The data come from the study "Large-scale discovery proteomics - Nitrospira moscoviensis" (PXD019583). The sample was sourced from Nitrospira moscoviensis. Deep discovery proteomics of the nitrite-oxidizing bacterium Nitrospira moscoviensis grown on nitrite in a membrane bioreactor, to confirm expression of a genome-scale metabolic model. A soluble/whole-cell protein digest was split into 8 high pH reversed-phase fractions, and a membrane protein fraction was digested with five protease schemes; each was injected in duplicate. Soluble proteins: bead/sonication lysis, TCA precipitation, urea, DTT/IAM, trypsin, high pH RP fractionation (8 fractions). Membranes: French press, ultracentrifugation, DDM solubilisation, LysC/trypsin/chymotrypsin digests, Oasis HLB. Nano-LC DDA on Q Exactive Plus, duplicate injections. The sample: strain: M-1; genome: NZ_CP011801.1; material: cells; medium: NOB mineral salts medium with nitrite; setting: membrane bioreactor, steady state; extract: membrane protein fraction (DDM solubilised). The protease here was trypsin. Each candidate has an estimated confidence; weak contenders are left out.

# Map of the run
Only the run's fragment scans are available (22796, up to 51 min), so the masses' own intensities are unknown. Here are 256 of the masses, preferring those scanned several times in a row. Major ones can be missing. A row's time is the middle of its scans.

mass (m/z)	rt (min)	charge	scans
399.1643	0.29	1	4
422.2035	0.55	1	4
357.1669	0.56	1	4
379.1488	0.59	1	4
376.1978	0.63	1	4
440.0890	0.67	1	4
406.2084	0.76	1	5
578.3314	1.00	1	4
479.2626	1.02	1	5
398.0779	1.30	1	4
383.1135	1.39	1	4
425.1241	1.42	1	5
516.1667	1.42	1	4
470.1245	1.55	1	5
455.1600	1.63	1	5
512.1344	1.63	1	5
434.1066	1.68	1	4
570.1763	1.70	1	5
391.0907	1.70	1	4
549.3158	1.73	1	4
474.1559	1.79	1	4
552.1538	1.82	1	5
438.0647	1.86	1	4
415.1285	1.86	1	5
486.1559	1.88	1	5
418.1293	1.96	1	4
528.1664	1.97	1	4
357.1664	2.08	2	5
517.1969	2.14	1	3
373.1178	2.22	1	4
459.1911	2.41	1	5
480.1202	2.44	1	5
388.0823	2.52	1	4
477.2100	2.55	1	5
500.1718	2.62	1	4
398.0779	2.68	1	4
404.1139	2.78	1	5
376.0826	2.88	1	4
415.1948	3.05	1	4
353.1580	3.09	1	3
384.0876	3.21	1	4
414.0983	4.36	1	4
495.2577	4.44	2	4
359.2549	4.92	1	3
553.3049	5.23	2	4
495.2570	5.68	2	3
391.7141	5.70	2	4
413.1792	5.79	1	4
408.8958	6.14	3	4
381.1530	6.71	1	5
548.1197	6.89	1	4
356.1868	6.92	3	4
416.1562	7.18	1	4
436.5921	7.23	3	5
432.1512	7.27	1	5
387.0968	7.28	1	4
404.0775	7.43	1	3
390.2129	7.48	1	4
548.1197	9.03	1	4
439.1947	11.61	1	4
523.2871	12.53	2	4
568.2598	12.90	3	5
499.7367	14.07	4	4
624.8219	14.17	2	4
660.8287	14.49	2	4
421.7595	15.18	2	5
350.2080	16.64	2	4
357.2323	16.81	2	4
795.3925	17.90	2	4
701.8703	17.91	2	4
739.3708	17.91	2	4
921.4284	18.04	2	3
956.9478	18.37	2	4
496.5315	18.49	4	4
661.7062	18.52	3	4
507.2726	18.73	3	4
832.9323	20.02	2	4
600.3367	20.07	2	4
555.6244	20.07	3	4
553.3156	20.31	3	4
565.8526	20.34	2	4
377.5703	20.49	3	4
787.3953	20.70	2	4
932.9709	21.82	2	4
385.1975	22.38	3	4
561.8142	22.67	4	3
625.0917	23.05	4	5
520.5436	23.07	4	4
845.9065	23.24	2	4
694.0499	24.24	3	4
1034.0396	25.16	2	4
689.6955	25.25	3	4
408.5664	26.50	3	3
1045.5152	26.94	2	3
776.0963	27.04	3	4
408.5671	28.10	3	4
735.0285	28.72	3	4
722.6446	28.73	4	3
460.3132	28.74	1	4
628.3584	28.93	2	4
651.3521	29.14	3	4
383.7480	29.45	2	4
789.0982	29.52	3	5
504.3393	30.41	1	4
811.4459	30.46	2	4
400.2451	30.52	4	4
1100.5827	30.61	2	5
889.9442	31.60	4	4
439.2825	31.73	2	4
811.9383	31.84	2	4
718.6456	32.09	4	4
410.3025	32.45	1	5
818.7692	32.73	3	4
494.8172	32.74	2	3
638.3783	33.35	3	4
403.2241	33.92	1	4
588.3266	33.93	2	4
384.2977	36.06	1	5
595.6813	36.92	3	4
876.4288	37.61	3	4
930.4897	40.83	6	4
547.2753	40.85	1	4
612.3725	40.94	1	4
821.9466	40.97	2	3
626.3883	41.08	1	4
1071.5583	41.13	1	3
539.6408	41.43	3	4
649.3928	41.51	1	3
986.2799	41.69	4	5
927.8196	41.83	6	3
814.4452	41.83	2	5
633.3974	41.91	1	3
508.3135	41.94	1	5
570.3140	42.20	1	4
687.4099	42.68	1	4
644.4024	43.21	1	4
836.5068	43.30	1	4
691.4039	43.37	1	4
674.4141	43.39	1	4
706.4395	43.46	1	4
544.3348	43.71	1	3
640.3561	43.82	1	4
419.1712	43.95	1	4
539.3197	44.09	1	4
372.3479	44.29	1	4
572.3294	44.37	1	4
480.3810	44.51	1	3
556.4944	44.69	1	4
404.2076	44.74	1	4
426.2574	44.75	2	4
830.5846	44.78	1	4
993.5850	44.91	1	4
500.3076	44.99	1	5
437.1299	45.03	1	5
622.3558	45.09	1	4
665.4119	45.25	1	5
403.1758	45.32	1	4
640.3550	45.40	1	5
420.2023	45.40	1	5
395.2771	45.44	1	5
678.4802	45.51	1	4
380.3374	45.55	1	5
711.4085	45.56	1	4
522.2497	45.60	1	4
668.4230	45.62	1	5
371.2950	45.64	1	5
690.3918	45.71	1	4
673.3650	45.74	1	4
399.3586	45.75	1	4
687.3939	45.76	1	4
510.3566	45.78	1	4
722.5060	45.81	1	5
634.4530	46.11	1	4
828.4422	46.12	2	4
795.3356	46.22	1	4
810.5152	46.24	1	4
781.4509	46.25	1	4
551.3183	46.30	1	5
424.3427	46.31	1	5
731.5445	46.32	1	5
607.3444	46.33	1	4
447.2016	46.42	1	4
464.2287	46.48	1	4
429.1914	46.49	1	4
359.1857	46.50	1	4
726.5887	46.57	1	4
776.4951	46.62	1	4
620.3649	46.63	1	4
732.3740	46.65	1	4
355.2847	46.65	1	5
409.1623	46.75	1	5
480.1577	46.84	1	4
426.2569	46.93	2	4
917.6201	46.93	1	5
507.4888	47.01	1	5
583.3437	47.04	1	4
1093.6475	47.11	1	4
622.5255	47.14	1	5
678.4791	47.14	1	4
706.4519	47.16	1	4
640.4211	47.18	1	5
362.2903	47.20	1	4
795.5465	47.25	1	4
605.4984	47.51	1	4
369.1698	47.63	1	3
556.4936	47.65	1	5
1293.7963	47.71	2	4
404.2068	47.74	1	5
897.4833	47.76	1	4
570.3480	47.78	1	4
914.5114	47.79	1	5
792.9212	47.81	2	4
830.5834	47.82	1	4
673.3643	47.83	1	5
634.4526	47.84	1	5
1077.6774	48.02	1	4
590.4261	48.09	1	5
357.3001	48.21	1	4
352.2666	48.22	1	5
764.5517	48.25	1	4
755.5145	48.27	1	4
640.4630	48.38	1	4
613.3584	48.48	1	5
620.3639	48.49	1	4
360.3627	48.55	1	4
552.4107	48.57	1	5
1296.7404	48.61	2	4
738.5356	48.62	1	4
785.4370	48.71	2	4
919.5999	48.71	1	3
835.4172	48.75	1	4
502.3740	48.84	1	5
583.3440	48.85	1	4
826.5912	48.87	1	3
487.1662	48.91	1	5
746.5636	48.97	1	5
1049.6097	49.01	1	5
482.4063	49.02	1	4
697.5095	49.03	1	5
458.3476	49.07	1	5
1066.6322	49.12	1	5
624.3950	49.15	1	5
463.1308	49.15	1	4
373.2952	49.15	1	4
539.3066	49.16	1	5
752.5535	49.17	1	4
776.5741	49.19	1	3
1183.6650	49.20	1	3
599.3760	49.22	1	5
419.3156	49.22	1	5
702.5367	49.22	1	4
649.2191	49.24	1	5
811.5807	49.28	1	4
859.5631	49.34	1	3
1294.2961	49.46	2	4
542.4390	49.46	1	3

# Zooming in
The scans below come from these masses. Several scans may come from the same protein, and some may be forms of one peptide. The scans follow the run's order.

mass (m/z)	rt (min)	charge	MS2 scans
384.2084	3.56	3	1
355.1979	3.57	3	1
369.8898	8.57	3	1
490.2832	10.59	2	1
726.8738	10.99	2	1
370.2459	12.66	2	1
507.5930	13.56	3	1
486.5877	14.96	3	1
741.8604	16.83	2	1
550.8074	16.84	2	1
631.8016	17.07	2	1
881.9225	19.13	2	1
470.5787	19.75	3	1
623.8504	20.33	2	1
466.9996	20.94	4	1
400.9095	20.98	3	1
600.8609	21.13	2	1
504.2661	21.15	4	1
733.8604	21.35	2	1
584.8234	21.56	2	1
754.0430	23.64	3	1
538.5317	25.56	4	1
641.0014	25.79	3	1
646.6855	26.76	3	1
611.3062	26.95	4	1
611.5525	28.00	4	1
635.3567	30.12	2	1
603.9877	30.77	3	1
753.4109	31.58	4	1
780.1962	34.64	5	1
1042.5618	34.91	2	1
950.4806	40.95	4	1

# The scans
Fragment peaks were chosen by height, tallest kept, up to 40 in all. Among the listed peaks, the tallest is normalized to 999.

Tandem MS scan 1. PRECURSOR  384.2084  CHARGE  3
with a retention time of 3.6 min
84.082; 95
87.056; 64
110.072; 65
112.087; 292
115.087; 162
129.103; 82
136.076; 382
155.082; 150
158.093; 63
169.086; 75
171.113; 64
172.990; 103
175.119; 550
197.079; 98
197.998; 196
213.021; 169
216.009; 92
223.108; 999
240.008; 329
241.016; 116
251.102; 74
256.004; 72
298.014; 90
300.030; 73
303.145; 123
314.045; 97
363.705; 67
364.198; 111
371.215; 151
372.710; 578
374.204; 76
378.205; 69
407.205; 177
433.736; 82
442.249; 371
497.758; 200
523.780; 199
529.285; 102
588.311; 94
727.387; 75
Identified fragments: {"y1": 175.119, "y7 2+": 372.710, "b2": 251.102, "b3": 407.205, "y1-NH3": 158.093, "y3-NH3": 371.215, "y4-NH3": 442.249, "y5-NH3": 529.285, "y7-NH3": 727.387, "y7-H2O 2+": 363.705, "y7-NH3 2+": 364.198, "y9-NH3 2+": 523.780, "a2": 223.108, "precursor-H2O 3+": 378.205, "Imm-R-NH3": 112.087, "Imm-Y": 136.076}
Suggested sequence: SYRPTSAGRR
Certainty: probable

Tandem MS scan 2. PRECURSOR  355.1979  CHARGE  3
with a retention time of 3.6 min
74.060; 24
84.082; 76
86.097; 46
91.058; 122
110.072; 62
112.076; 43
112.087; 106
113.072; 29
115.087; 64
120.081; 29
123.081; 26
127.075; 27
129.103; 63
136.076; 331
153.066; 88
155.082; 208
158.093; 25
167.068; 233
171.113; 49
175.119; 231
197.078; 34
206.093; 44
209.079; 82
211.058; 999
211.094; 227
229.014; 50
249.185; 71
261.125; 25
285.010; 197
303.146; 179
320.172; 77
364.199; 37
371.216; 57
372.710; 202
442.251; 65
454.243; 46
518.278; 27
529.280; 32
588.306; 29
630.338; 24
Relative to scan 1, the neutral mass is about 87.03 Da lighter. Recurring here: scan 1's y1 and y7 2+. Shifted by that mass: scan 1's b3 to 320.172 (b2 here).
Identified fragments: {"y1": 175.119, "y7 2+": 372.710, "b2": 320.172, "b4": 518.278, "y1-NH3": 158.093, "y3-NH3": 371.216, "y4-NH3": 442.251, "y5-NH3": 529.280, "y6-NH3": 630.338, "y7-NH3 2+": 364.199, "b2-NH3": 303.146, "Imm-T": 74.060, "Imm-R-NH3": 112.087, "Imm-Y": 136.076}
Suggested sequence: YRPTSAGRR
Certainty: favoured

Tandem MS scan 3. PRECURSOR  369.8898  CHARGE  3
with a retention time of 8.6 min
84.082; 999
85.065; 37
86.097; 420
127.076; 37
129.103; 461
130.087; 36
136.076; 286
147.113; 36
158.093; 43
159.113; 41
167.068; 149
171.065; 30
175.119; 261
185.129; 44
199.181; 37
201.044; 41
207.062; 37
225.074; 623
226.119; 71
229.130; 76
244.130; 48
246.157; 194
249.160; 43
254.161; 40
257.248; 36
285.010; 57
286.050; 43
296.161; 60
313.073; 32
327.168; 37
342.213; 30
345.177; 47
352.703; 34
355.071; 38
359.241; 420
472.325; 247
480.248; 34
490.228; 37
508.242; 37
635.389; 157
Identified fragments: {"y1": 175.119, "y2": 246.157, "y3": 359.241, "y4": 472.325, "y5": 635.389, "b3": 345.177, "y1-NH3": 158.093, "y2-NH3": 229.130, "y3-NH3": 342.213, "b3-H2O": 327.168, "int. IA": 185.129, "int. DK": 244.130, "int. TDKY": 508.242, "Imm-K-NH3": 84.082, "Imm-L/I": 86.097, "Imm-Y": 136.076}
Suggested sequence: KTDKYIIAR
Certainty: probable

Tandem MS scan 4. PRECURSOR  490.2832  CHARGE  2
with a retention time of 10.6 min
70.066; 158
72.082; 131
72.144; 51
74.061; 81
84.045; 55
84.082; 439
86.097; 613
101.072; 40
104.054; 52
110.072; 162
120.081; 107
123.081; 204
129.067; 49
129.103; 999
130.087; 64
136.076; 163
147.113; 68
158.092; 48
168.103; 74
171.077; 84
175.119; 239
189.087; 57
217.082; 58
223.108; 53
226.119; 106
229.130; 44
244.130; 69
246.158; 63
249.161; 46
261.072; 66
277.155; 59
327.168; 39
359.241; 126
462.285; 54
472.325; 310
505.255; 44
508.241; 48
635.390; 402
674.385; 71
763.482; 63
Against scan 3, the neutral mass is about 128.10 Da lighter. The peaks in common include scan 3's y1, y2, y3, y4 and y5. Shifted by that mass: that scan's b3 to 217.082 (b2 here).
Identified fragments: {"y1": 175.119, "y2": 246.158, "y3": 359.241, "y4": 472.325, "y5": 635.390, "y6": 763.482, "b2": 217.082, "b4": 508.241, "y1-NH3": 158.092, "y2-NH3": 229.130, "b3-H2O": 327.168, "a1": 74.061, "a2": 189.087, "int. DK": 244.130, "int. YI-CO": 249.161, "int. YI": 277.155, "Imm-K-NH3": 84.082, "Imm-L/I": 86.097, "Imm-Y": 136.076}
Suggested sequence: TDKYIIAR
Certainty: secure

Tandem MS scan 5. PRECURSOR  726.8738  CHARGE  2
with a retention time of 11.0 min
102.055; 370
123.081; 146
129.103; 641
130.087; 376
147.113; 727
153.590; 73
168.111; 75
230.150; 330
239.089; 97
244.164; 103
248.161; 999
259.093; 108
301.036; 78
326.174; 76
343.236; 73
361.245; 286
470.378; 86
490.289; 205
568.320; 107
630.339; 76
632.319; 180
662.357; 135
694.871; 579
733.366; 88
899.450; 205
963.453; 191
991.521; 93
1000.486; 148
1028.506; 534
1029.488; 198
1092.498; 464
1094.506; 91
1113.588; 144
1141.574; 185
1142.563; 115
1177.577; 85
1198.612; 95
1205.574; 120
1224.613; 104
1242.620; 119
Identified fragments: {"y1": 147.113, "y2": 248.161, "y3": 361.245, "y4": 490.289, "y9": 991.521, "b6": 632.319, "b7": 733.366, "b9": 963.453, "b10": 1092.498, "b11": 1205.574, "y1-H2O": 129.103, "y1-NH3": 130.087, "y2-H2O": 230.150, "y3-H2O": 343.236, "b6-CH4SO": 568.320, "b10-CH4SO": 1028.506, "precursor-CH4SO 2+": 694.871, "int. EE": 259.093, "Imm-E": 102.055}
Suggested sequence: RGM(ox)TAVTTEELTK
Certainty: secure

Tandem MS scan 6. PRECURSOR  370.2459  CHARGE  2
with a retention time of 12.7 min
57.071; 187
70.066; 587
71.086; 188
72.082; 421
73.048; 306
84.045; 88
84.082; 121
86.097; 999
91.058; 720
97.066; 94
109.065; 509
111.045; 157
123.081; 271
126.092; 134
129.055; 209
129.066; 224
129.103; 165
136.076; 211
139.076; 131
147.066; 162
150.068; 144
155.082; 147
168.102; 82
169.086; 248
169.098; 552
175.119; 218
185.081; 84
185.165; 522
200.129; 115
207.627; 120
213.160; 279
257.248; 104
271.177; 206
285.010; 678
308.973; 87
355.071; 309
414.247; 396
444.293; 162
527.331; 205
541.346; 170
Identified fragments: {"y1": 175.119, "y4": 414.247, "y4 2+": 207.627, "y5": 527.331, "b2": 213.160, "a2": 185.165, "Imm-P": 70.066, "Imm-V": 72.082, "Imm-L/I": 86.097}
Suggested sequence: VILPAAR
Certainty: probable

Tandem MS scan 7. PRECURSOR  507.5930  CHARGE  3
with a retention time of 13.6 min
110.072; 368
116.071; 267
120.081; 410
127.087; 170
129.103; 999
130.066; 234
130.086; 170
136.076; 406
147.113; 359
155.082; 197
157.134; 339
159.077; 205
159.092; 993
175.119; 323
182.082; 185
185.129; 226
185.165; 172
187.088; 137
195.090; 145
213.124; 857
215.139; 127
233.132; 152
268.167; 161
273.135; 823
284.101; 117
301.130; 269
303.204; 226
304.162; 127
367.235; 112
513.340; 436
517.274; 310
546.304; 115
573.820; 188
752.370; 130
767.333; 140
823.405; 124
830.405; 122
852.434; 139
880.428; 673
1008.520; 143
Identified fragments: {"y1": 116.071, "y2": 213.124, "b2": 301.130, "b2-NH3": 284.101, "a2": 273.135, "Imm-W": 159.092}
Suggested sequence: NWKPNSREPAAGPP
Certainty: uncertain

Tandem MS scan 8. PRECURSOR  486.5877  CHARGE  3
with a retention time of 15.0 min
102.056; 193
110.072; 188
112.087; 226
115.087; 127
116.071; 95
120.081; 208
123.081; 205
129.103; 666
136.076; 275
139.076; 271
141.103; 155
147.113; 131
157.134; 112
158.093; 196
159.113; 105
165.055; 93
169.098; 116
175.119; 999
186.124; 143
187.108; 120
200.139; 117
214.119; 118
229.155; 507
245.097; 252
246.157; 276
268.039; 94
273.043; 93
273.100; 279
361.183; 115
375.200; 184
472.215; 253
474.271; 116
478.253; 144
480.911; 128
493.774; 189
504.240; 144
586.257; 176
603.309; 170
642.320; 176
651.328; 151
Identified fragments: {"y1": 175.119, "y3": 361.183, "y4": 474.271, "y5": 603.309, "y8 2+": 493.774, "y11 2+": 651.328, "b4": 472.215, "b5": 586.257, "b11 2+": 642.320, "y1-NH3": 158.093, "precursor-NH3 3+": 480.911, "Imm-E": 102.056, "Imm-R-NH3": 112.087}
Suggested sequence: RAEDNLRELADR
Certainty: secure

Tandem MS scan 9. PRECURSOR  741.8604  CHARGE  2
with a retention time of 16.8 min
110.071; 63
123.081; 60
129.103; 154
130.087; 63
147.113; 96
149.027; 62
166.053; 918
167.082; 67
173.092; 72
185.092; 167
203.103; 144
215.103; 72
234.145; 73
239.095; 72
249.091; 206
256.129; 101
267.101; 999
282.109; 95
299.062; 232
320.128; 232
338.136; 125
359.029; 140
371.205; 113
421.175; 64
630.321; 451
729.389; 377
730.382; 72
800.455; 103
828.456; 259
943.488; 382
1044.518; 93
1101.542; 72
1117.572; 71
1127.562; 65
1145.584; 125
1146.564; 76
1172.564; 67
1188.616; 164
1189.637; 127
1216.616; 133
Identified fragments: {"y1": 166.053, "y2": 267.101, "y3": 338.136, "b6": 630.321, "b7": 729.389, "b8": 828.456, "b9": 943.488, "b11": 1145.584, "b12": 1216.616, "y2-CH4SO": 203.103, "y2-H2O": 249.091, "y3-H2O": 320.128, "y4-H2O": 421.175, "b11-H2O": 1127.562, "a12": 1188.616, "int. TA": 173.092, "int. DV": 215.103}
Suggested sequence: RLSGTDVVDTTATM(ox)
Certainty: secure

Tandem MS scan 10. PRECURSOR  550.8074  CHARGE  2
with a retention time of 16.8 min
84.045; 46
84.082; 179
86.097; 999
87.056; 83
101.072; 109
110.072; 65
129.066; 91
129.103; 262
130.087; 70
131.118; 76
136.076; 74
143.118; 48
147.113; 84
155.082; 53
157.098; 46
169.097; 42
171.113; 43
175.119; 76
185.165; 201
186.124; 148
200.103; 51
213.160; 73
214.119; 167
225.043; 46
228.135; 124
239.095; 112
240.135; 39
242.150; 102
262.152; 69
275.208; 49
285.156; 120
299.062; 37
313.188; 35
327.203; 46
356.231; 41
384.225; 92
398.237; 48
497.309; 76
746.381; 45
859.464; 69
Identified fragments: {"y1": 175.119, "y2": 262.152, "y6": 746.381, "y7": 859.464, "b2": 242.150, "Imm-Q-NH3": 84.045, "Imm-L/I": 86.097, "Imm-Q": 101.072}
Suggested sequence: LQLLQQDSR
Certainty: secure

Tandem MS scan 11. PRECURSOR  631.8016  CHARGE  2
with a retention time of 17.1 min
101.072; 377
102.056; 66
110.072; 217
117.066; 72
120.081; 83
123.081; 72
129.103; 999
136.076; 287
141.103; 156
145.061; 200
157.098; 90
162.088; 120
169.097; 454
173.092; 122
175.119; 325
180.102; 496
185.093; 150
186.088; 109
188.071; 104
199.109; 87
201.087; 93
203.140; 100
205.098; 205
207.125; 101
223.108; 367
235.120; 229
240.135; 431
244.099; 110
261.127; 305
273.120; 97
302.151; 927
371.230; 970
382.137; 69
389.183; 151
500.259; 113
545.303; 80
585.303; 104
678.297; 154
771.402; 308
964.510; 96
Identified fragments: {"y1": 205.098, "y2": 302.151, "y3": 389.183, "y5": 585.303, "b2": 145.061, "b3": 273.120, "b7": 678.297, "a2": 117.066, "Imm-Q": 101.072, "Imm-H": 110.072}
Suggested sequence: SGQGNPHPVSPW
Certainty: secure

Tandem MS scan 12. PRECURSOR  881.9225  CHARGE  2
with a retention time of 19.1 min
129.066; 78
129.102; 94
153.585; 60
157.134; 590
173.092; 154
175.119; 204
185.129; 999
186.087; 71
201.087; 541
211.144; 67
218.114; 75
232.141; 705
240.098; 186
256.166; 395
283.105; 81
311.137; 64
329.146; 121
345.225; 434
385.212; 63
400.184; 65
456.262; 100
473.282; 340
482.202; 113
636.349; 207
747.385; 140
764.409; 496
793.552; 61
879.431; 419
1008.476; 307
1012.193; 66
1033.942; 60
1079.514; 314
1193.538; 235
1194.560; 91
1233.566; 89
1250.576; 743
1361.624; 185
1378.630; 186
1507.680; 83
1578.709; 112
Identified fragments: {"y1": 175.119, "y2": 232.141, "y3": 345.225, "y4": 473.282, "y5": 636.349, "y6": 764.409, "y7": 879.431, "y8": 1008.476, "y9": 1079.514, "y11": 1250.576, "y12": 1378.630, "y13": 1507.680, "y14": 1578.709, "b2": 185.129, "b3": 256.166, "b4": 385.212, "y4-NH3": 456.262, "y6-NH3": 747.385, "y11-NH3": 1233.566, "y12-NH3": 1361.624, "a2": 157.134, "int. AE-CO": 173.092, "int. QG": 186.087, "int. AE": 201.087, "int. AEQ-H2O": 311.137, "int. AEQ": 329.146}
Suggested sequence: ALAEQGNAEDQYQLGR
Certainty: secure

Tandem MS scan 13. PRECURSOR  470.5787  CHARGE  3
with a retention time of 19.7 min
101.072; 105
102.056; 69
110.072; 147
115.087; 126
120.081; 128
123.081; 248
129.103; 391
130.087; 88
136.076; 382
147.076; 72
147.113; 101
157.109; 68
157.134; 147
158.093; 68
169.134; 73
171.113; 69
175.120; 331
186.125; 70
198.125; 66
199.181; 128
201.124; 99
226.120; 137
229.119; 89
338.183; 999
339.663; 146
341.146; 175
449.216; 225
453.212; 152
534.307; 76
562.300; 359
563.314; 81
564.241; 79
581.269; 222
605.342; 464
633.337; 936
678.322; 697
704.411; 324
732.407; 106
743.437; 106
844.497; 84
Identified fragments: {"y1": 175.120, "y2": 338.183, "y3": 453.212, "y4": 581.269, "y5": 678.322, "y5 2+": 339.663, "b3": 449.216, "b4": 562.300, "b5": 633.337, "b6": 732.407, "y1-H2O": 157.109, "y1-NH3": 158.093, "y4-NH3": 564.241, "a4": 534.307, "a5": 605.342, "a6": 704.411, "int. AV": 171.113, "int. PQ-CO": 198.125, "int. PQ": 226.120, "int. PQD": 341.146, "Imm-Q": 101.072, "Imm-E": 102.056, "Imm-Y": 136.076}
Suggested sequence: RYELAVPQDYR
Certainty: secure

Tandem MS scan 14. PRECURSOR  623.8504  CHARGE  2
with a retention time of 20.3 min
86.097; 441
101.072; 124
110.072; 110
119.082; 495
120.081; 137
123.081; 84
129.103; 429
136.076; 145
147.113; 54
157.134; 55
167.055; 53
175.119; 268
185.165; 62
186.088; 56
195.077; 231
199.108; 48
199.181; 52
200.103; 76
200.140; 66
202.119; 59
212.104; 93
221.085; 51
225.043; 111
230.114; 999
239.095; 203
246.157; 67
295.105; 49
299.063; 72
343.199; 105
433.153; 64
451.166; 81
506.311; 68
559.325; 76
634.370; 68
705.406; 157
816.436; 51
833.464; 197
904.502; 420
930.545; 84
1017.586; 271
Identified fragments: {"y1": 175.119, "y2": 246.157, "y4": 506.311, "y5": 634.370, "y6": 705.406, "y7": 833.464, "y8": 904.502, "y9": 1017.586, "b2": 230.114, "b3": 343.199, "y7-NH3": 816.436, "b2-H2O": 212.104, "a2": 202.119, "int. AQ": 200.103, "Imm-L/I": 86.097, "Imm-Q": 101.072, "Imm-F": 120.081}
Suggested sequence: TQIAQAQFLAR
Certainty: secure

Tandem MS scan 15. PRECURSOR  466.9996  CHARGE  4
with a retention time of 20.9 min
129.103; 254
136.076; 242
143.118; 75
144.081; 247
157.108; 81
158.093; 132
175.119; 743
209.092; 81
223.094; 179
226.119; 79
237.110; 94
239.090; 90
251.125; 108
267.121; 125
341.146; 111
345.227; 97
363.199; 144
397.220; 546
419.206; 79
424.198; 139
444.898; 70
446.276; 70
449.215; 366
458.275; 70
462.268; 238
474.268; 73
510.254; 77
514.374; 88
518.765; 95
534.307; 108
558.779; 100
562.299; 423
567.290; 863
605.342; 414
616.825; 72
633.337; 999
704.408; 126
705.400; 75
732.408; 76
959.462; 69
Relative to scan 13, this peptide measures about 455.26 Da heavier. The peaks in common include that scan's b3, b4, b5, b6 and y1. Shifted by that mass, divided by the ion's charge: scan 13's y5 2+ to 567.290 (y9 2+ here).
Identified fragments: {"y1": 175.119, "y3": 345.227, "y4": 474.268, "y6 2+": 397.220, "y8 2+": 518.765, "y9 2+": 567.290, "y10 2+": 616.825, "b3": 449.215, "b4": 562.299, "b5": 633.337, "b6": 732.408, "y1-H2O": 157.108, "y1-NH3": 158.093, "y8-NH3 2+": 510.254, "y9-NH3 2+": 558.779, "a4": 534.307, "a5": 605.342, "a6": 704.408, "int. PQ": 226.119, "int. PQD": 341.146, "Imm-Y": 136.076}
Suggested sequence: RYELAVPQDYREAVR
Certainty: secure

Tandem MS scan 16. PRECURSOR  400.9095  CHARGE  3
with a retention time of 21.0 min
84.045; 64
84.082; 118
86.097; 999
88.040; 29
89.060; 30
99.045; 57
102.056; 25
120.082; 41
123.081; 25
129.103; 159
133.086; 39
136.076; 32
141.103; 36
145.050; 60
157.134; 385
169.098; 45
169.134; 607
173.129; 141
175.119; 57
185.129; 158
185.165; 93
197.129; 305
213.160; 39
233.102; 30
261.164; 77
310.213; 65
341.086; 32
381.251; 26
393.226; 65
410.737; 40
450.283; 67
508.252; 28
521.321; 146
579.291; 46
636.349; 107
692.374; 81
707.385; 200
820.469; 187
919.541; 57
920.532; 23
Identified fragments: {"y3": 450.283, "y4": 521.321, "y4 2+": 261.164, "y5": 636.349, "y6": 707.385, "y7": 820.469, "y7 2+": 410.737, "y8": 919.541, "b2": 185.129, "b4": 381.251, "y1-H2O": 129.103, "a2": 157.134, "int. AP-CO": 141.103, "int. AP": 169.098, "int. PV-CO": 169.134, "int. VL-CO": 185.165, "int. PV": 197.129, "int. VL": 213.160, "int. PVL": 310.213, "Imm-K-NH3": 84.082, "Imm-L/I": 86.097, "Imm-D": 88.040, "Imm-F": 120.082}
Suggested sequence: LAPVLADAFRK
Certainty: secure

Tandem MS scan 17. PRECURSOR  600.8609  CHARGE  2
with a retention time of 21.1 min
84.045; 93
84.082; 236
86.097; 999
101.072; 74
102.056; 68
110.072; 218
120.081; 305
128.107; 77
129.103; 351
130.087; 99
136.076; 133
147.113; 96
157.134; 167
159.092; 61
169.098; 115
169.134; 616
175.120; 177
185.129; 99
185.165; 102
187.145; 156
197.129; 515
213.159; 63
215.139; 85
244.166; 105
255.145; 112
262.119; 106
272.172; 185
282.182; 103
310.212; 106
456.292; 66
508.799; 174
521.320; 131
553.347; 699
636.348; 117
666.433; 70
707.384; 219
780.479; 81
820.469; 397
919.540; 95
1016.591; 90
Same neutral mass as scan 16, at another charge and at about the same time. Shared peaks include scan 16's b2, y4, y5, y6, y7 and y8.
Identified fragments: {"y1": 147.113, "y4": 521.320, "y5": 636.348, "y6": 707.384, "y7": 820.469, "y8": 919.540, "y9": 1016.591, "y9 2+": 508.799, "b2": 185.129, "b3": 282.182, "y1-H2O": 129.103, "y1-NH3": 130.087, "a2": 157.134, "int. PVL": 310.212, "Imm-K-NH3": 84.082, "Imm-L/I": 86.097, "Imm-F": 120.081}
Suggested sequence: LAPVLADAFRK
Certainty: secure

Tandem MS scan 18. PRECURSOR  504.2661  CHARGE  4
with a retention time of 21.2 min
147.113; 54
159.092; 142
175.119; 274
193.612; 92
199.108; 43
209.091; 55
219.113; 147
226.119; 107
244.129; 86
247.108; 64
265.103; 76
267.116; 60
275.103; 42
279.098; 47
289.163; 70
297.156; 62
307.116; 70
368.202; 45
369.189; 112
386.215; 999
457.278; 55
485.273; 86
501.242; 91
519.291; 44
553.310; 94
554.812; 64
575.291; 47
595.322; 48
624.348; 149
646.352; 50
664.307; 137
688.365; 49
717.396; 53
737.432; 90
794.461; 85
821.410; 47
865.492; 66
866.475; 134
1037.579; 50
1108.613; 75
Identified fragments: {"y1": 175.119, "y2": 289.163, "y3": 386.215, "y3 2+": 193.612, "y4": 501.242, "y5": 664.307, "b2": 244.129, "b5": 485.273, "b10": 1037.579, "b10 2+": 519.291, "b11": 1108.613, "b11 2+": 554.812, "y3-H2O": 368.202, "y3-NH3": 369.189, "b2-H2O": 226.119, "b3-H2O": 297.156, "a5": 457.278, "int. YD": 279.098, "int. PARVE": 553.310, "int. PARVEA": 624.348}
Suggested sequence: DKAGIPARVEAIEYDPNR
Certainty: secure

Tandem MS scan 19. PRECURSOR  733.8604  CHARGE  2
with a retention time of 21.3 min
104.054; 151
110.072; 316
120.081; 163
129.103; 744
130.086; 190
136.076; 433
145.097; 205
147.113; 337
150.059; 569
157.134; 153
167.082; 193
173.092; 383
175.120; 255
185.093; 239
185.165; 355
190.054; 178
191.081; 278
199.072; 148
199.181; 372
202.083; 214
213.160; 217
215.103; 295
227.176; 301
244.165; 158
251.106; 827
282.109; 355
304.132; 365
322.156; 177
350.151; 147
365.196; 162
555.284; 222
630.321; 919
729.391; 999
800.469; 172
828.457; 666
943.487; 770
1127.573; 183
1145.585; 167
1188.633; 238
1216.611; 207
Against scan 9, the neutral mass is about 16.00 Da lighter. Recurring here: scan 9's b6, b7, b8, b9, b11 and b12. Moved by the same mass: that scan's y1 to 150.059, y2 to 251.106.
Identified fragments: {"y1": 150.059, "y2": 251.106, "b6": 630.321, "b7": 729.391, "b7 2+": 365.196, "b8": 828.457, "b9": 943.487, "b11": 1145.585, "b12": 1216.611, "y3-H2O": 304.132, "b11-H2O": 1127.573, "a8": 800.469, "int. TA-CO": 145.097, "int. TA": 173.092, "int. DV": 215.103, "Imm-M": 104.054}
Suggested sequence: RLSGTDVVDTTATM
Certainty: secure

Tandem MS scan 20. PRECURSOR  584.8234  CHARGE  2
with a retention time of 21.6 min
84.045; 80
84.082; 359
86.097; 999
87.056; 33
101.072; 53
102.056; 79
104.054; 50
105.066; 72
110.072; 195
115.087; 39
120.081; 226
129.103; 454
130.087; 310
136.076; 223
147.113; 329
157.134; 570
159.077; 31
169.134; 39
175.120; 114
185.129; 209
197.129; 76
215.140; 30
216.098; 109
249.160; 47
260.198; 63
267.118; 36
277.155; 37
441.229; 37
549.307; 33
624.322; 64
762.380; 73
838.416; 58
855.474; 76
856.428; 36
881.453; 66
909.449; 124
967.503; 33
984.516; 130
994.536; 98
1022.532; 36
Identified fragments: {"y1": 147.113, "y2": 260.198, "y6": 855.474, "y7": 984.516, "y8 2+": 549.307, "b2": 185.129, "b6": 762.380, "b7": 909.449, "b8": 1022.532, "y1-H2O": 129.103, "y1-NH3": 130.087, "a2": 157.134, "a7": 881.453, "a8": 994.536, "Imm-E-H2O": 84.045, "Imm-K-NH3": 84.082, "Imm-L/I": 86.097, "Imm-E": 102.056, "Imm-F": 120.081, "Imm-Y": 136.076}
Suggested sequence: ALEYREFLK
Certainty: secure

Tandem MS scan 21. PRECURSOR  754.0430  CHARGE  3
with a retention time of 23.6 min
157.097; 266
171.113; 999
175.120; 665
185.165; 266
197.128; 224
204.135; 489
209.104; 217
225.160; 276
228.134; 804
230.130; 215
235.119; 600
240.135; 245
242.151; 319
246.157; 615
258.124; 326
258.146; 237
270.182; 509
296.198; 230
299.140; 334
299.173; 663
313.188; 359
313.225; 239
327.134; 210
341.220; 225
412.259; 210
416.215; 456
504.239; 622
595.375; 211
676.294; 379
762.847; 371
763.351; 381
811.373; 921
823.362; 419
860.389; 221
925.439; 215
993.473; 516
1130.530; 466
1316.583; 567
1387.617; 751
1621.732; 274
Identified fragments: {"y1": 175.120, "y2": 246.157, "y4": 504.239, "y6": 676.294, "y7": 823.362, "y9": 993.473, "y10": 1130.530, "y12": 1316.583, "y13": 1387.617, "y14 2+": 762.847, "y15": 1621.732, "y15 2+": 811.373, "b2": 171.113, "b3": 270.182, "b4": 341.220, "b5": 412.259, "a4": 313.225, "int. GV": 157.097, "int. HA": 209.104, "int. LN": 228.134, "int. PH": 235.119, "int. VAA": 242.151, "int. ALN": 299.173, "y14 2+ isotope": 763.351}
Suggested sequence: IGVAALNPHAGEHGLFGDEEAR
Certainty: secure

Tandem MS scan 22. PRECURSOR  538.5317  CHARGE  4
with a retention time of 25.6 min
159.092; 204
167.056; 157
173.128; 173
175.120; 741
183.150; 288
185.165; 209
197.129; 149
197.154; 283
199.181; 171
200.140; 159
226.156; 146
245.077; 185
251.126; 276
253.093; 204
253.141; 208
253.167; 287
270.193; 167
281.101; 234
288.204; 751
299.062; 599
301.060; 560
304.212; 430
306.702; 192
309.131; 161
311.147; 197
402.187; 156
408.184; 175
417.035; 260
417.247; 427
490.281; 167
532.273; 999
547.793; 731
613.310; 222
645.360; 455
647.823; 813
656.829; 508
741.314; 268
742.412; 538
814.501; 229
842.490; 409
Identified fragments: {"y1": 175.120, "y2": 288.204, "y3": 417.247, "y4": 532.273, "y5": 645.360, "y6": 742.412, "b2": 270.193, "b7": 842.490, "b8 2+": 490.281, "b9 2+": 547.793, "b10 2+": 613.310, "b11 2+": 656.829, "b2-NH3": 253.167, "b11-H2O 2+": 647.823, "a7": 814.501, "int. DE": 245.077, "int. HD": 253.093}
Suggested sequence: LRPYVNVHDMSPPIDELR
Certainty: secure

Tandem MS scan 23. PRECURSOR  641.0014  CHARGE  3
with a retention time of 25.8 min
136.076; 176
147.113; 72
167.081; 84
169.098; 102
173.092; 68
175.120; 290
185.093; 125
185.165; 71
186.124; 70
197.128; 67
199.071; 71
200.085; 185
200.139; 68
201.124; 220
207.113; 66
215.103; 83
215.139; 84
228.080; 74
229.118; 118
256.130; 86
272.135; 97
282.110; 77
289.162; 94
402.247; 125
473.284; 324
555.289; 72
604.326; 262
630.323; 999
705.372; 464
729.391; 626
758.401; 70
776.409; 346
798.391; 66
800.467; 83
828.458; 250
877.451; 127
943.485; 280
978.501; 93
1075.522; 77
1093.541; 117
Relative to scan 19, this peptide measures about 454.28 Da heavier. Shared peaks include that scan's b6, b7, b8 and b9. Shifted by that mass: that scan's y1 to 604.326 (y5 here), y2 to 705.372 (y6 here).
Identified fragments: {"y1": 175.120, "y2": 289.162, "y3": 402.247, "y4": 473.284, "y5": 604.326, "y6": 705.372, "y7": 776.409, "y8": 877.451, "y9": 978.501, "y10": 1093.541, "b6": 630.323, "b7": 729.391, "b8": 828.458, "b9": 943.485, "y2-NH3": 272.135, "y7-H2O": 758.401, "y10-H2O": 1075.522, "a8": 800.467, "int. TA": 173.092, "int. LS": 201.124, "int. DV": 215.103}
Suggested sequence: RLSGTDVVDTTATMALNR
Certainty: secure

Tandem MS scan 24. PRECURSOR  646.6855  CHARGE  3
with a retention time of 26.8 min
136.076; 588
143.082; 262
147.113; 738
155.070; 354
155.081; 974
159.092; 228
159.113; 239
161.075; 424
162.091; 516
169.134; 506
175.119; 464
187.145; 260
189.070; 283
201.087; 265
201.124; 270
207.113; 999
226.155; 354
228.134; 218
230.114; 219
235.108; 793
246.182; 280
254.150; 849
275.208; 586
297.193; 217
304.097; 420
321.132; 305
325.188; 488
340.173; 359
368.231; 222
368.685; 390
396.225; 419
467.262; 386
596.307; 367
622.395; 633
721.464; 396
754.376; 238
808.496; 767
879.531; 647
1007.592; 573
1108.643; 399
Identified fragments: {"y1": 147.113, "y2": 275.208, "y5": 622.395, "y6": 721.464, "y7": 808.496, "y8": 879.531, "y10": 1007.592, "y11": 1108.643, "b2": 235.108, "a2": 207.113, "int. GVA": 228.134, "int. TGA": 230.114, "int. PGV": 254.150, "int. PGVA": 325.188, "int. PGVAA": 396.225, "int. PGVAAA": 467.262}
Suggested sequence: FSPGVAAAETGAASVSFIKK
Certainty: probable

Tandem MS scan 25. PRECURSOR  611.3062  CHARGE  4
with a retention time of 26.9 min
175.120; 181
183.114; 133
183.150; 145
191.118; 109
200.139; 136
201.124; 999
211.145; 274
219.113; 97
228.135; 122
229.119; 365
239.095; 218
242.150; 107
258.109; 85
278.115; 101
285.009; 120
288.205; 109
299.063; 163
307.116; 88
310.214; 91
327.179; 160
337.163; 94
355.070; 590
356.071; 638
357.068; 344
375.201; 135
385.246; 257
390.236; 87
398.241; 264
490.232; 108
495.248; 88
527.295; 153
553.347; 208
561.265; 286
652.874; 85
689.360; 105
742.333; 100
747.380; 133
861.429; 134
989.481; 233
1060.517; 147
Identified fragments: {"y4": 390.236, "y5": 527.295, "y7": 747.380, "y8": 861.429, "y10": 989.481, "y10 2+": 495.248, "y11": 1060.517, "b2": 229.119, "a2": 201.124, "int. LAG": 242.150, "int. QAH": 337.163}
Suggested sequence: DLIQAHQWYNLAGANGYHAATK
Certainty: probable

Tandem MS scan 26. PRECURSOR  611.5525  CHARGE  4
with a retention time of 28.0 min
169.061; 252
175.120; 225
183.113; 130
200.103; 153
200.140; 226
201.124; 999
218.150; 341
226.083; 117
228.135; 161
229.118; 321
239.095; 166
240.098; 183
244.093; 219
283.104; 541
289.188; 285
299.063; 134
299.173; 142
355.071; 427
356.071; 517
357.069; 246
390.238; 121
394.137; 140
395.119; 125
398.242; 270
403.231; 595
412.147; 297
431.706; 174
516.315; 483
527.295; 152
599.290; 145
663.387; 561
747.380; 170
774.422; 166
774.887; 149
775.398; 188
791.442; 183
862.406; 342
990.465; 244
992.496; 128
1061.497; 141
Relative to scan 25, this peptide measures about 0.99 Da heavier. Shared peaks include scan 25's b2, y4, y5 and y7. Moved by the same mass: scan 25's y8 to 862.406, y10 to 990.465, y11 to 1061.497.
Identified fragments: {"y4": 390.238, "y5": 527.295, "y7": 747.380, "y8": 862.406, "y8 2+": 431.706, "y10": 990.465, "y11": 1061.497, "b2": 229.118, "b8": 992.496, "a2": 201.124, "int. AGA": 200.103, "int. GAN(deam)": 244.093, "int. NLA": 299.173}
Suggested sequence: DLIQAHQWYNLAGAN(deam)GYHAATK
Certainty: probable

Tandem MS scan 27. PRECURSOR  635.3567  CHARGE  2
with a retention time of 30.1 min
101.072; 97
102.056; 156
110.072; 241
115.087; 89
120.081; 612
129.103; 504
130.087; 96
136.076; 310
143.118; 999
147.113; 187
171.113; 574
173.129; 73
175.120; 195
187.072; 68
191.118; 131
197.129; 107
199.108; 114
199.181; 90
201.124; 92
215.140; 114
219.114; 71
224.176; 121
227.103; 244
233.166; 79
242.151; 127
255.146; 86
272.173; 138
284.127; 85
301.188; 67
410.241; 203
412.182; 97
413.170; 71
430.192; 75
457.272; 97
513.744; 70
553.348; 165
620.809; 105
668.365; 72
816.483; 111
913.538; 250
Identified fragments: {"y1": 147.113, "y8": 816.483, "y9": 913.538, "y9 2+": 457.272, "b2": 171.113, "b3": 242.151, "y1-H2O": 129.103, "y1-NH3": 130.087, "a2": 143.118, "int. ADP": 284.127, "Imm-E": 102.056}
Suggested sequence: GIADPGSLLEAVK
Certainty: probable

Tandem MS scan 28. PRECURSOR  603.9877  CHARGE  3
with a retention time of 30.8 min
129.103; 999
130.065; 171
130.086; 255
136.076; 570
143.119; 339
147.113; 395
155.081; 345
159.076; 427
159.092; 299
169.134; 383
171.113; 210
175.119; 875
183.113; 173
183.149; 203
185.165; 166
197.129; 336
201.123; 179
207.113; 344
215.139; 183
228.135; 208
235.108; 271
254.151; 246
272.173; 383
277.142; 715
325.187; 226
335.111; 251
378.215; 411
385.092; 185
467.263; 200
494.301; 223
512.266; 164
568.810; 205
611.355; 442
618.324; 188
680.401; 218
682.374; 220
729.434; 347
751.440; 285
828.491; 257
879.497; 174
Against scan 24, the neutral mass is about 128.09 Da lighter. Recurring here: that scan's b2 and y1. Shifted by that mass: that scan's y5 to 494.301 (y4 here), y7 to 680.401 (y6 here), y8 to 751.440 (y7 here), y10 to 879.497 (y9 here).
Identified fragments: {"y1": 147.113, "y4": 494.301, "y6": 680.401, "y7": 751.440, "y9": 879.497, "b2": 235.108, "y1-H2O": 129.103, "y1-NH3": 130.086, "a2": 207.113}
Suggested sequence: FSPGVAAAETGAASVSFIK
Certainty: probable

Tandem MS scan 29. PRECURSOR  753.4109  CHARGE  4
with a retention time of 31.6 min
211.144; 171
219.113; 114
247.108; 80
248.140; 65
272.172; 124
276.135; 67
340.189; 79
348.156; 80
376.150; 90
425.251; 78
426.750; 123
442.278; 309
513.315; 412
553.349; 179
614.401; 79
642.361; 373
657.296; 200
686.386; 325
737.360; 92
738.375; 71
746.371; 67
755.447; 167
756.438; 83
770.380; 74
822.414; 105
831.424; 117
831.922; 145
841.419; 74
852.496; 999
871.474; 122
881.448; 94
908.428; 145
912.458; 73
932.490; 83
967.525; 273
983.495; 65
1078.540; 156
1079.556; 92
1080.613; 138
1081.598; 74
Identified fragments: {"y4": 442.278, "y5": 513.315, "y6": 642.361, "y7": 755.447, "y8": 852.496, "y8 2+": 426.750, "y9": 967.525, "y10": 1080.613, "b10": 1078.540, "b16 2+": 831.424, "y4-NH3": 425.251, "b16-H2O 2+": 822.414, "int. PL": 211.144, "int. PLE": 340.189, "b16 2+ isotope": 831.922}
Suggested sequence: AVPVKDHEAMPLSQGTVAVLDPLEAPLGR
Certainty: probable

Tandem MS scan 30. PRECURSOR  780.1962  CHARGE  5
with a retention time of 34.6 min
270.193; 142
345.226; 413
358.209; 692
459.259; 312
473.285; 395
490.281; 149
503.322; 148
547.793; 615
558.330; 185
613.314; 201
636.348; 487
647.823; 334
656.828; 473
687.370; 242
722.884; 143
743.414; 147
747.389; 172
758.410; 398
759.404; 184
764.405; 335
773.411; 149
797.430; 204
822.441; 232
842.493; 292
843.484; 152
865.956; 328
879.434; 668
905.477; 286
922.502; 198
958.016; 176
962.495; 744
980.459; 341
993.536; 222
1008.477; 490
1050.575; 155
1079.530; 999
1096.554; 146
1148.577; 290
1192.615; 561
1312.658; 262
Identified fragments: {"y3": 345.226, "y4": 473.285, "y5": 636.348, "y6": 764.405, "y7": 879.434, "y8": 1008.477, "b2": 270.193, "b6": 743.414, "b7": 842.493, "b8 2+": 490.281, "b9 2+": 547.793, "b10 2+": 613.314, "b11": 1312.658, "b11 2+": 656.828, "y6-NH3": 747.389, "b11-H2O 2+": 647.823}
Suggested sequence: LRPYVNVHDMSPPIDELRALAEQGNAEDQYQLGR with an M+2 precursor
Certainty: probable

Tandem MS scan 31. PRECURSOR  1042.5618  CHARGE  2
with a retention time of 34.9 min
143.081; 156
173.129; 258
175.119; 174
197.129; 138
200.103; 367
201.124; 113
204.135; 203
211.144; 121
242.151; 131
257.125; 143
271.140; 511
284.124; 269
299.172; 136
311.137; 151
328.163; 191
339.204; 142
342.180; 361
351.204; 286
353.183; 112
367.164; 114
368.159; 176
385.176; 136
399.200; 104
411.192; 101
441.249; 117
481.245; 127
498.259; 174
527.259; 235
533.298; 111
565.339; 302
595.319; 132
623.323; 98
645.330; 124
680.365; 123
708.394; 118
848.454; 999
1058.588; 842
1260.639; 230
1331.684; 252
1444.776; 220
Identified fragments: {"y2": 204.135, "y3": 351.204, "y5": 565.339, "y6": 680.365, "y8": 848.454, "y10": 1058.588, "y12": 1260.639, "y13": 1331.684, "y14": 1444.776, "b2": 143.081, "b3": 271.140, "b4": 342.180, "b6": 527.259, "b7-NH3": 623.323, "int. AQ": 200.103, "int. PL": 211.144, "int. AQG": 257.125, "int. PAD": 284.124, "int. QGI": 299.172, "int. QAQ": 328.163, "int. PADT": 385.176, "int. AQAQ": 399.200, "int. PADTL": 498.259, "int. PADTLF": 645.330}
Suggested sequence: AAQAQGILASDPLPADTLFGK
Certainty: secure

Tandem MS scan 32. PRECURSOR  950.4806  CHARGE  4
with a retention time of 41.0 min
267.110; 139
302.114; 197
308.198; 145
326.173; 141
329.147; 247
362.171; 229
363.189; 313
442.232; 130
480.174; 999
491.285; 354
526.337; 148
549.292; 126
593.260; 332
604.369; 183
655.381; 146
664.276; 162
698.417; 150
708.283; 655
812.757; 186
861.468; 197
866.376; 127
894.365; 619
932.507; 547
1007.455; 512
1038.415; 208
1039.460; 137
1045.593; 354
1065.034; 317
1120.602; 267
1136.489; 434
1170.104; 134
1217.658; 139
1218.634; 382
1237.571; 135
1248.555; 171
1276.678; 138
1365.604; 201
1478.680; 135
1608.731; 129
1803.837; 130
Identified fragments: {"y18 2+": 1065.034, "y20 2+": 1170.104, "y21 2+": 1218.634, "y21 3+": 812.757, "b5": 664.276, "b8": 1038.415, "b10": 1248.555}
Suggested sequence: TDHYFPNYPLLPPLPGSFLLFFEPGRFWASDR with an M+2 precursor
Certainty: uncertain

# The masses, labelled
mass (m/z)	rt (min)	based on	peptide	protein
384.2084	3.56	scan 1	SYRPTSAGRR	rplB
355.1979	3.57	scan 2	YRPTSAGRR (uncertain)	rplB, if the peptide is right
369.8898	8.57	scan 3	KTDKYIIAR	rplB
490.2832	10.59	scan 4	TDKYIIAR	rplB
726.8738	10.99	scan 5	RGM(ox)TAVTTEELTK	rplB
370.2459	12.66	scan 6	VILPAAR	pdxA
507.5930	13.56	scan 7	NWKPNSREPAAGPP (uncertain)	Beta-lactamase (A0A0K2GAC8), if the peptide is right
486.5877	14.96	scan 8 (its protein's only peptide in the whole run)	RAEDNLRELADR	YtxH domain-containing protein (A0A0K2GGS7) (rests on one peptide)
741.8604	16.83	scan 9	RLSGTDVVDTTATM(ox)	rpmI
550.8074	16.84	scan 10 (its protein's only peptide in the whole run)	LQLLQQDSR	Putative Surface antigen (D15) (A0A0K2GEB4) (rests on one peptide)
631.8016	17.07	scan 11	SGQGNPHPVSPW	rplB
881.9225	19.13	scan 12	ALAEQGNAEDQYQLGR	Beta-lactamase (A0A0K2GAC8)
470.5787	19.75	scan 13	RYELAVPQDYR	Beta-lactamase (A0A0K2GAC8)
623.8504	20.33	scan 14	TQIAQAQFLAR	Beta-lactamase (A0A0K2GAC8)
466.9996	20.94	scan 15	RYELAVPQDYREAVR	Beta-lactamase (A0A0K2GAC8)
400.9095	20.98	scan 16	LAPVLADAFRK	Lipoprotein (A0A0K2GBJ4)
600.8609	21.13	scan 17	LAPVLADAFRK	Lipoprotein (A0A0K2GBJ4)
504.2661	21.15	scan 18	DKAGIPARVEAIEYDPNR	rplB
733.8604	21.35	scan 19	RLSGTDVVDTTATM	rpmI
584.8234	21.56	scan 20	ALEYREFLK	Lipoprotein (A0A0K2GBJ4)
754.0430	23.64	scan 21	IGVAALNPHAGEHGLFGDEEAR	pdxA
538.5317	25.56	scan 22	LRPYVNVHDMSPPIDELR	Beta-lactamase (A0A0K2GAC8)
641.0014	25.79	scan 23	RLSGTDVVDTTATMALNR	rpmI
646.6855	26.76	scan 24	FSPGVAAAETGAASVSFIKK	pdxA
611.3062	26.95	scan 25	DLIQAHQWYNLAGANGYHAATK	Beta-lactamase (A0A0K2GAC8)
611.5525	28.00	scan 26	DLIQAHQWYNLAGAN(deam)GYHAATK	Beta-lactamase (A0A0K2GAC8)
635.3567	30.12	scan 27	GIADPGSLLEAVK	pdxA
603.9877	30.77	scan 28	FSPGVAAAETGAASVSFIK	pdxA
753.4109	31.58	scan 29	AVPVKDHEAMPLSQGTVAVLDPLEAPLGR	pdxA
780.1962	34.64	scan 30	LRPYVNVHDMSPPIDELRALAEQGNAEDQYQLGR with an M+2 precursor	Beta-lactamase (A0A0K2GAC8)
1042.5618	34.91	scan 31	AAQAQGILASDPLPADTLFGK	pdxA
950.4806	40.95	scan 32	TDHYFPNYPLLPPLPGSFLLFFEPGRFWASDR with an M+2 precursor (uncertain)	Lipoprotein (A0A0K2GBJ4), if the peptide is right

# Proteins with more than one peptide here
- Scans 1, 3, 4, 5, 11 and 18: 6 peptides of Large ribosomal subunit protein uL2 (rplB, A0A0K2GAK5). These scans cover residues 5-26, 70-87, 239-250 and 264-272 of its 280 residues. Scan 2 may belong here too.
- Scans 6, 21, 24, 27, 28, 29 and 31: 7 peptides of 4-hydroxythreonine-4-phosphate dehydrogenase (pdxA, A0A0K2G7I5). These scans cover residues 71-119, 219-268 and 323-335 of its 350 residues.
- Scans 9, 19 and 23: 2 peptides of Large ribosomal subunit protein bL35 (rpmI, A0A0K2G751). These scans cover residues 42-59 of its 64 residues.
- Scans 12, 13, 14, 15, 22, 25, 26 and 30: 7 peptides of Beta-lactamase (NITMOv2_1479, A0A0K2GAC8). These scans cover residues 25-73, 139-160 and 172-182 of its 196 residues. Scan 7 may belong here too.
- Scans 16, 17 and 20: 2 peptides of Lipoprotein (NITMOv2_1527, A0A0K2GBJ4). These scans cover residues 106-116 and 204-212 of its 220 residues. Scan 32 may belong here too.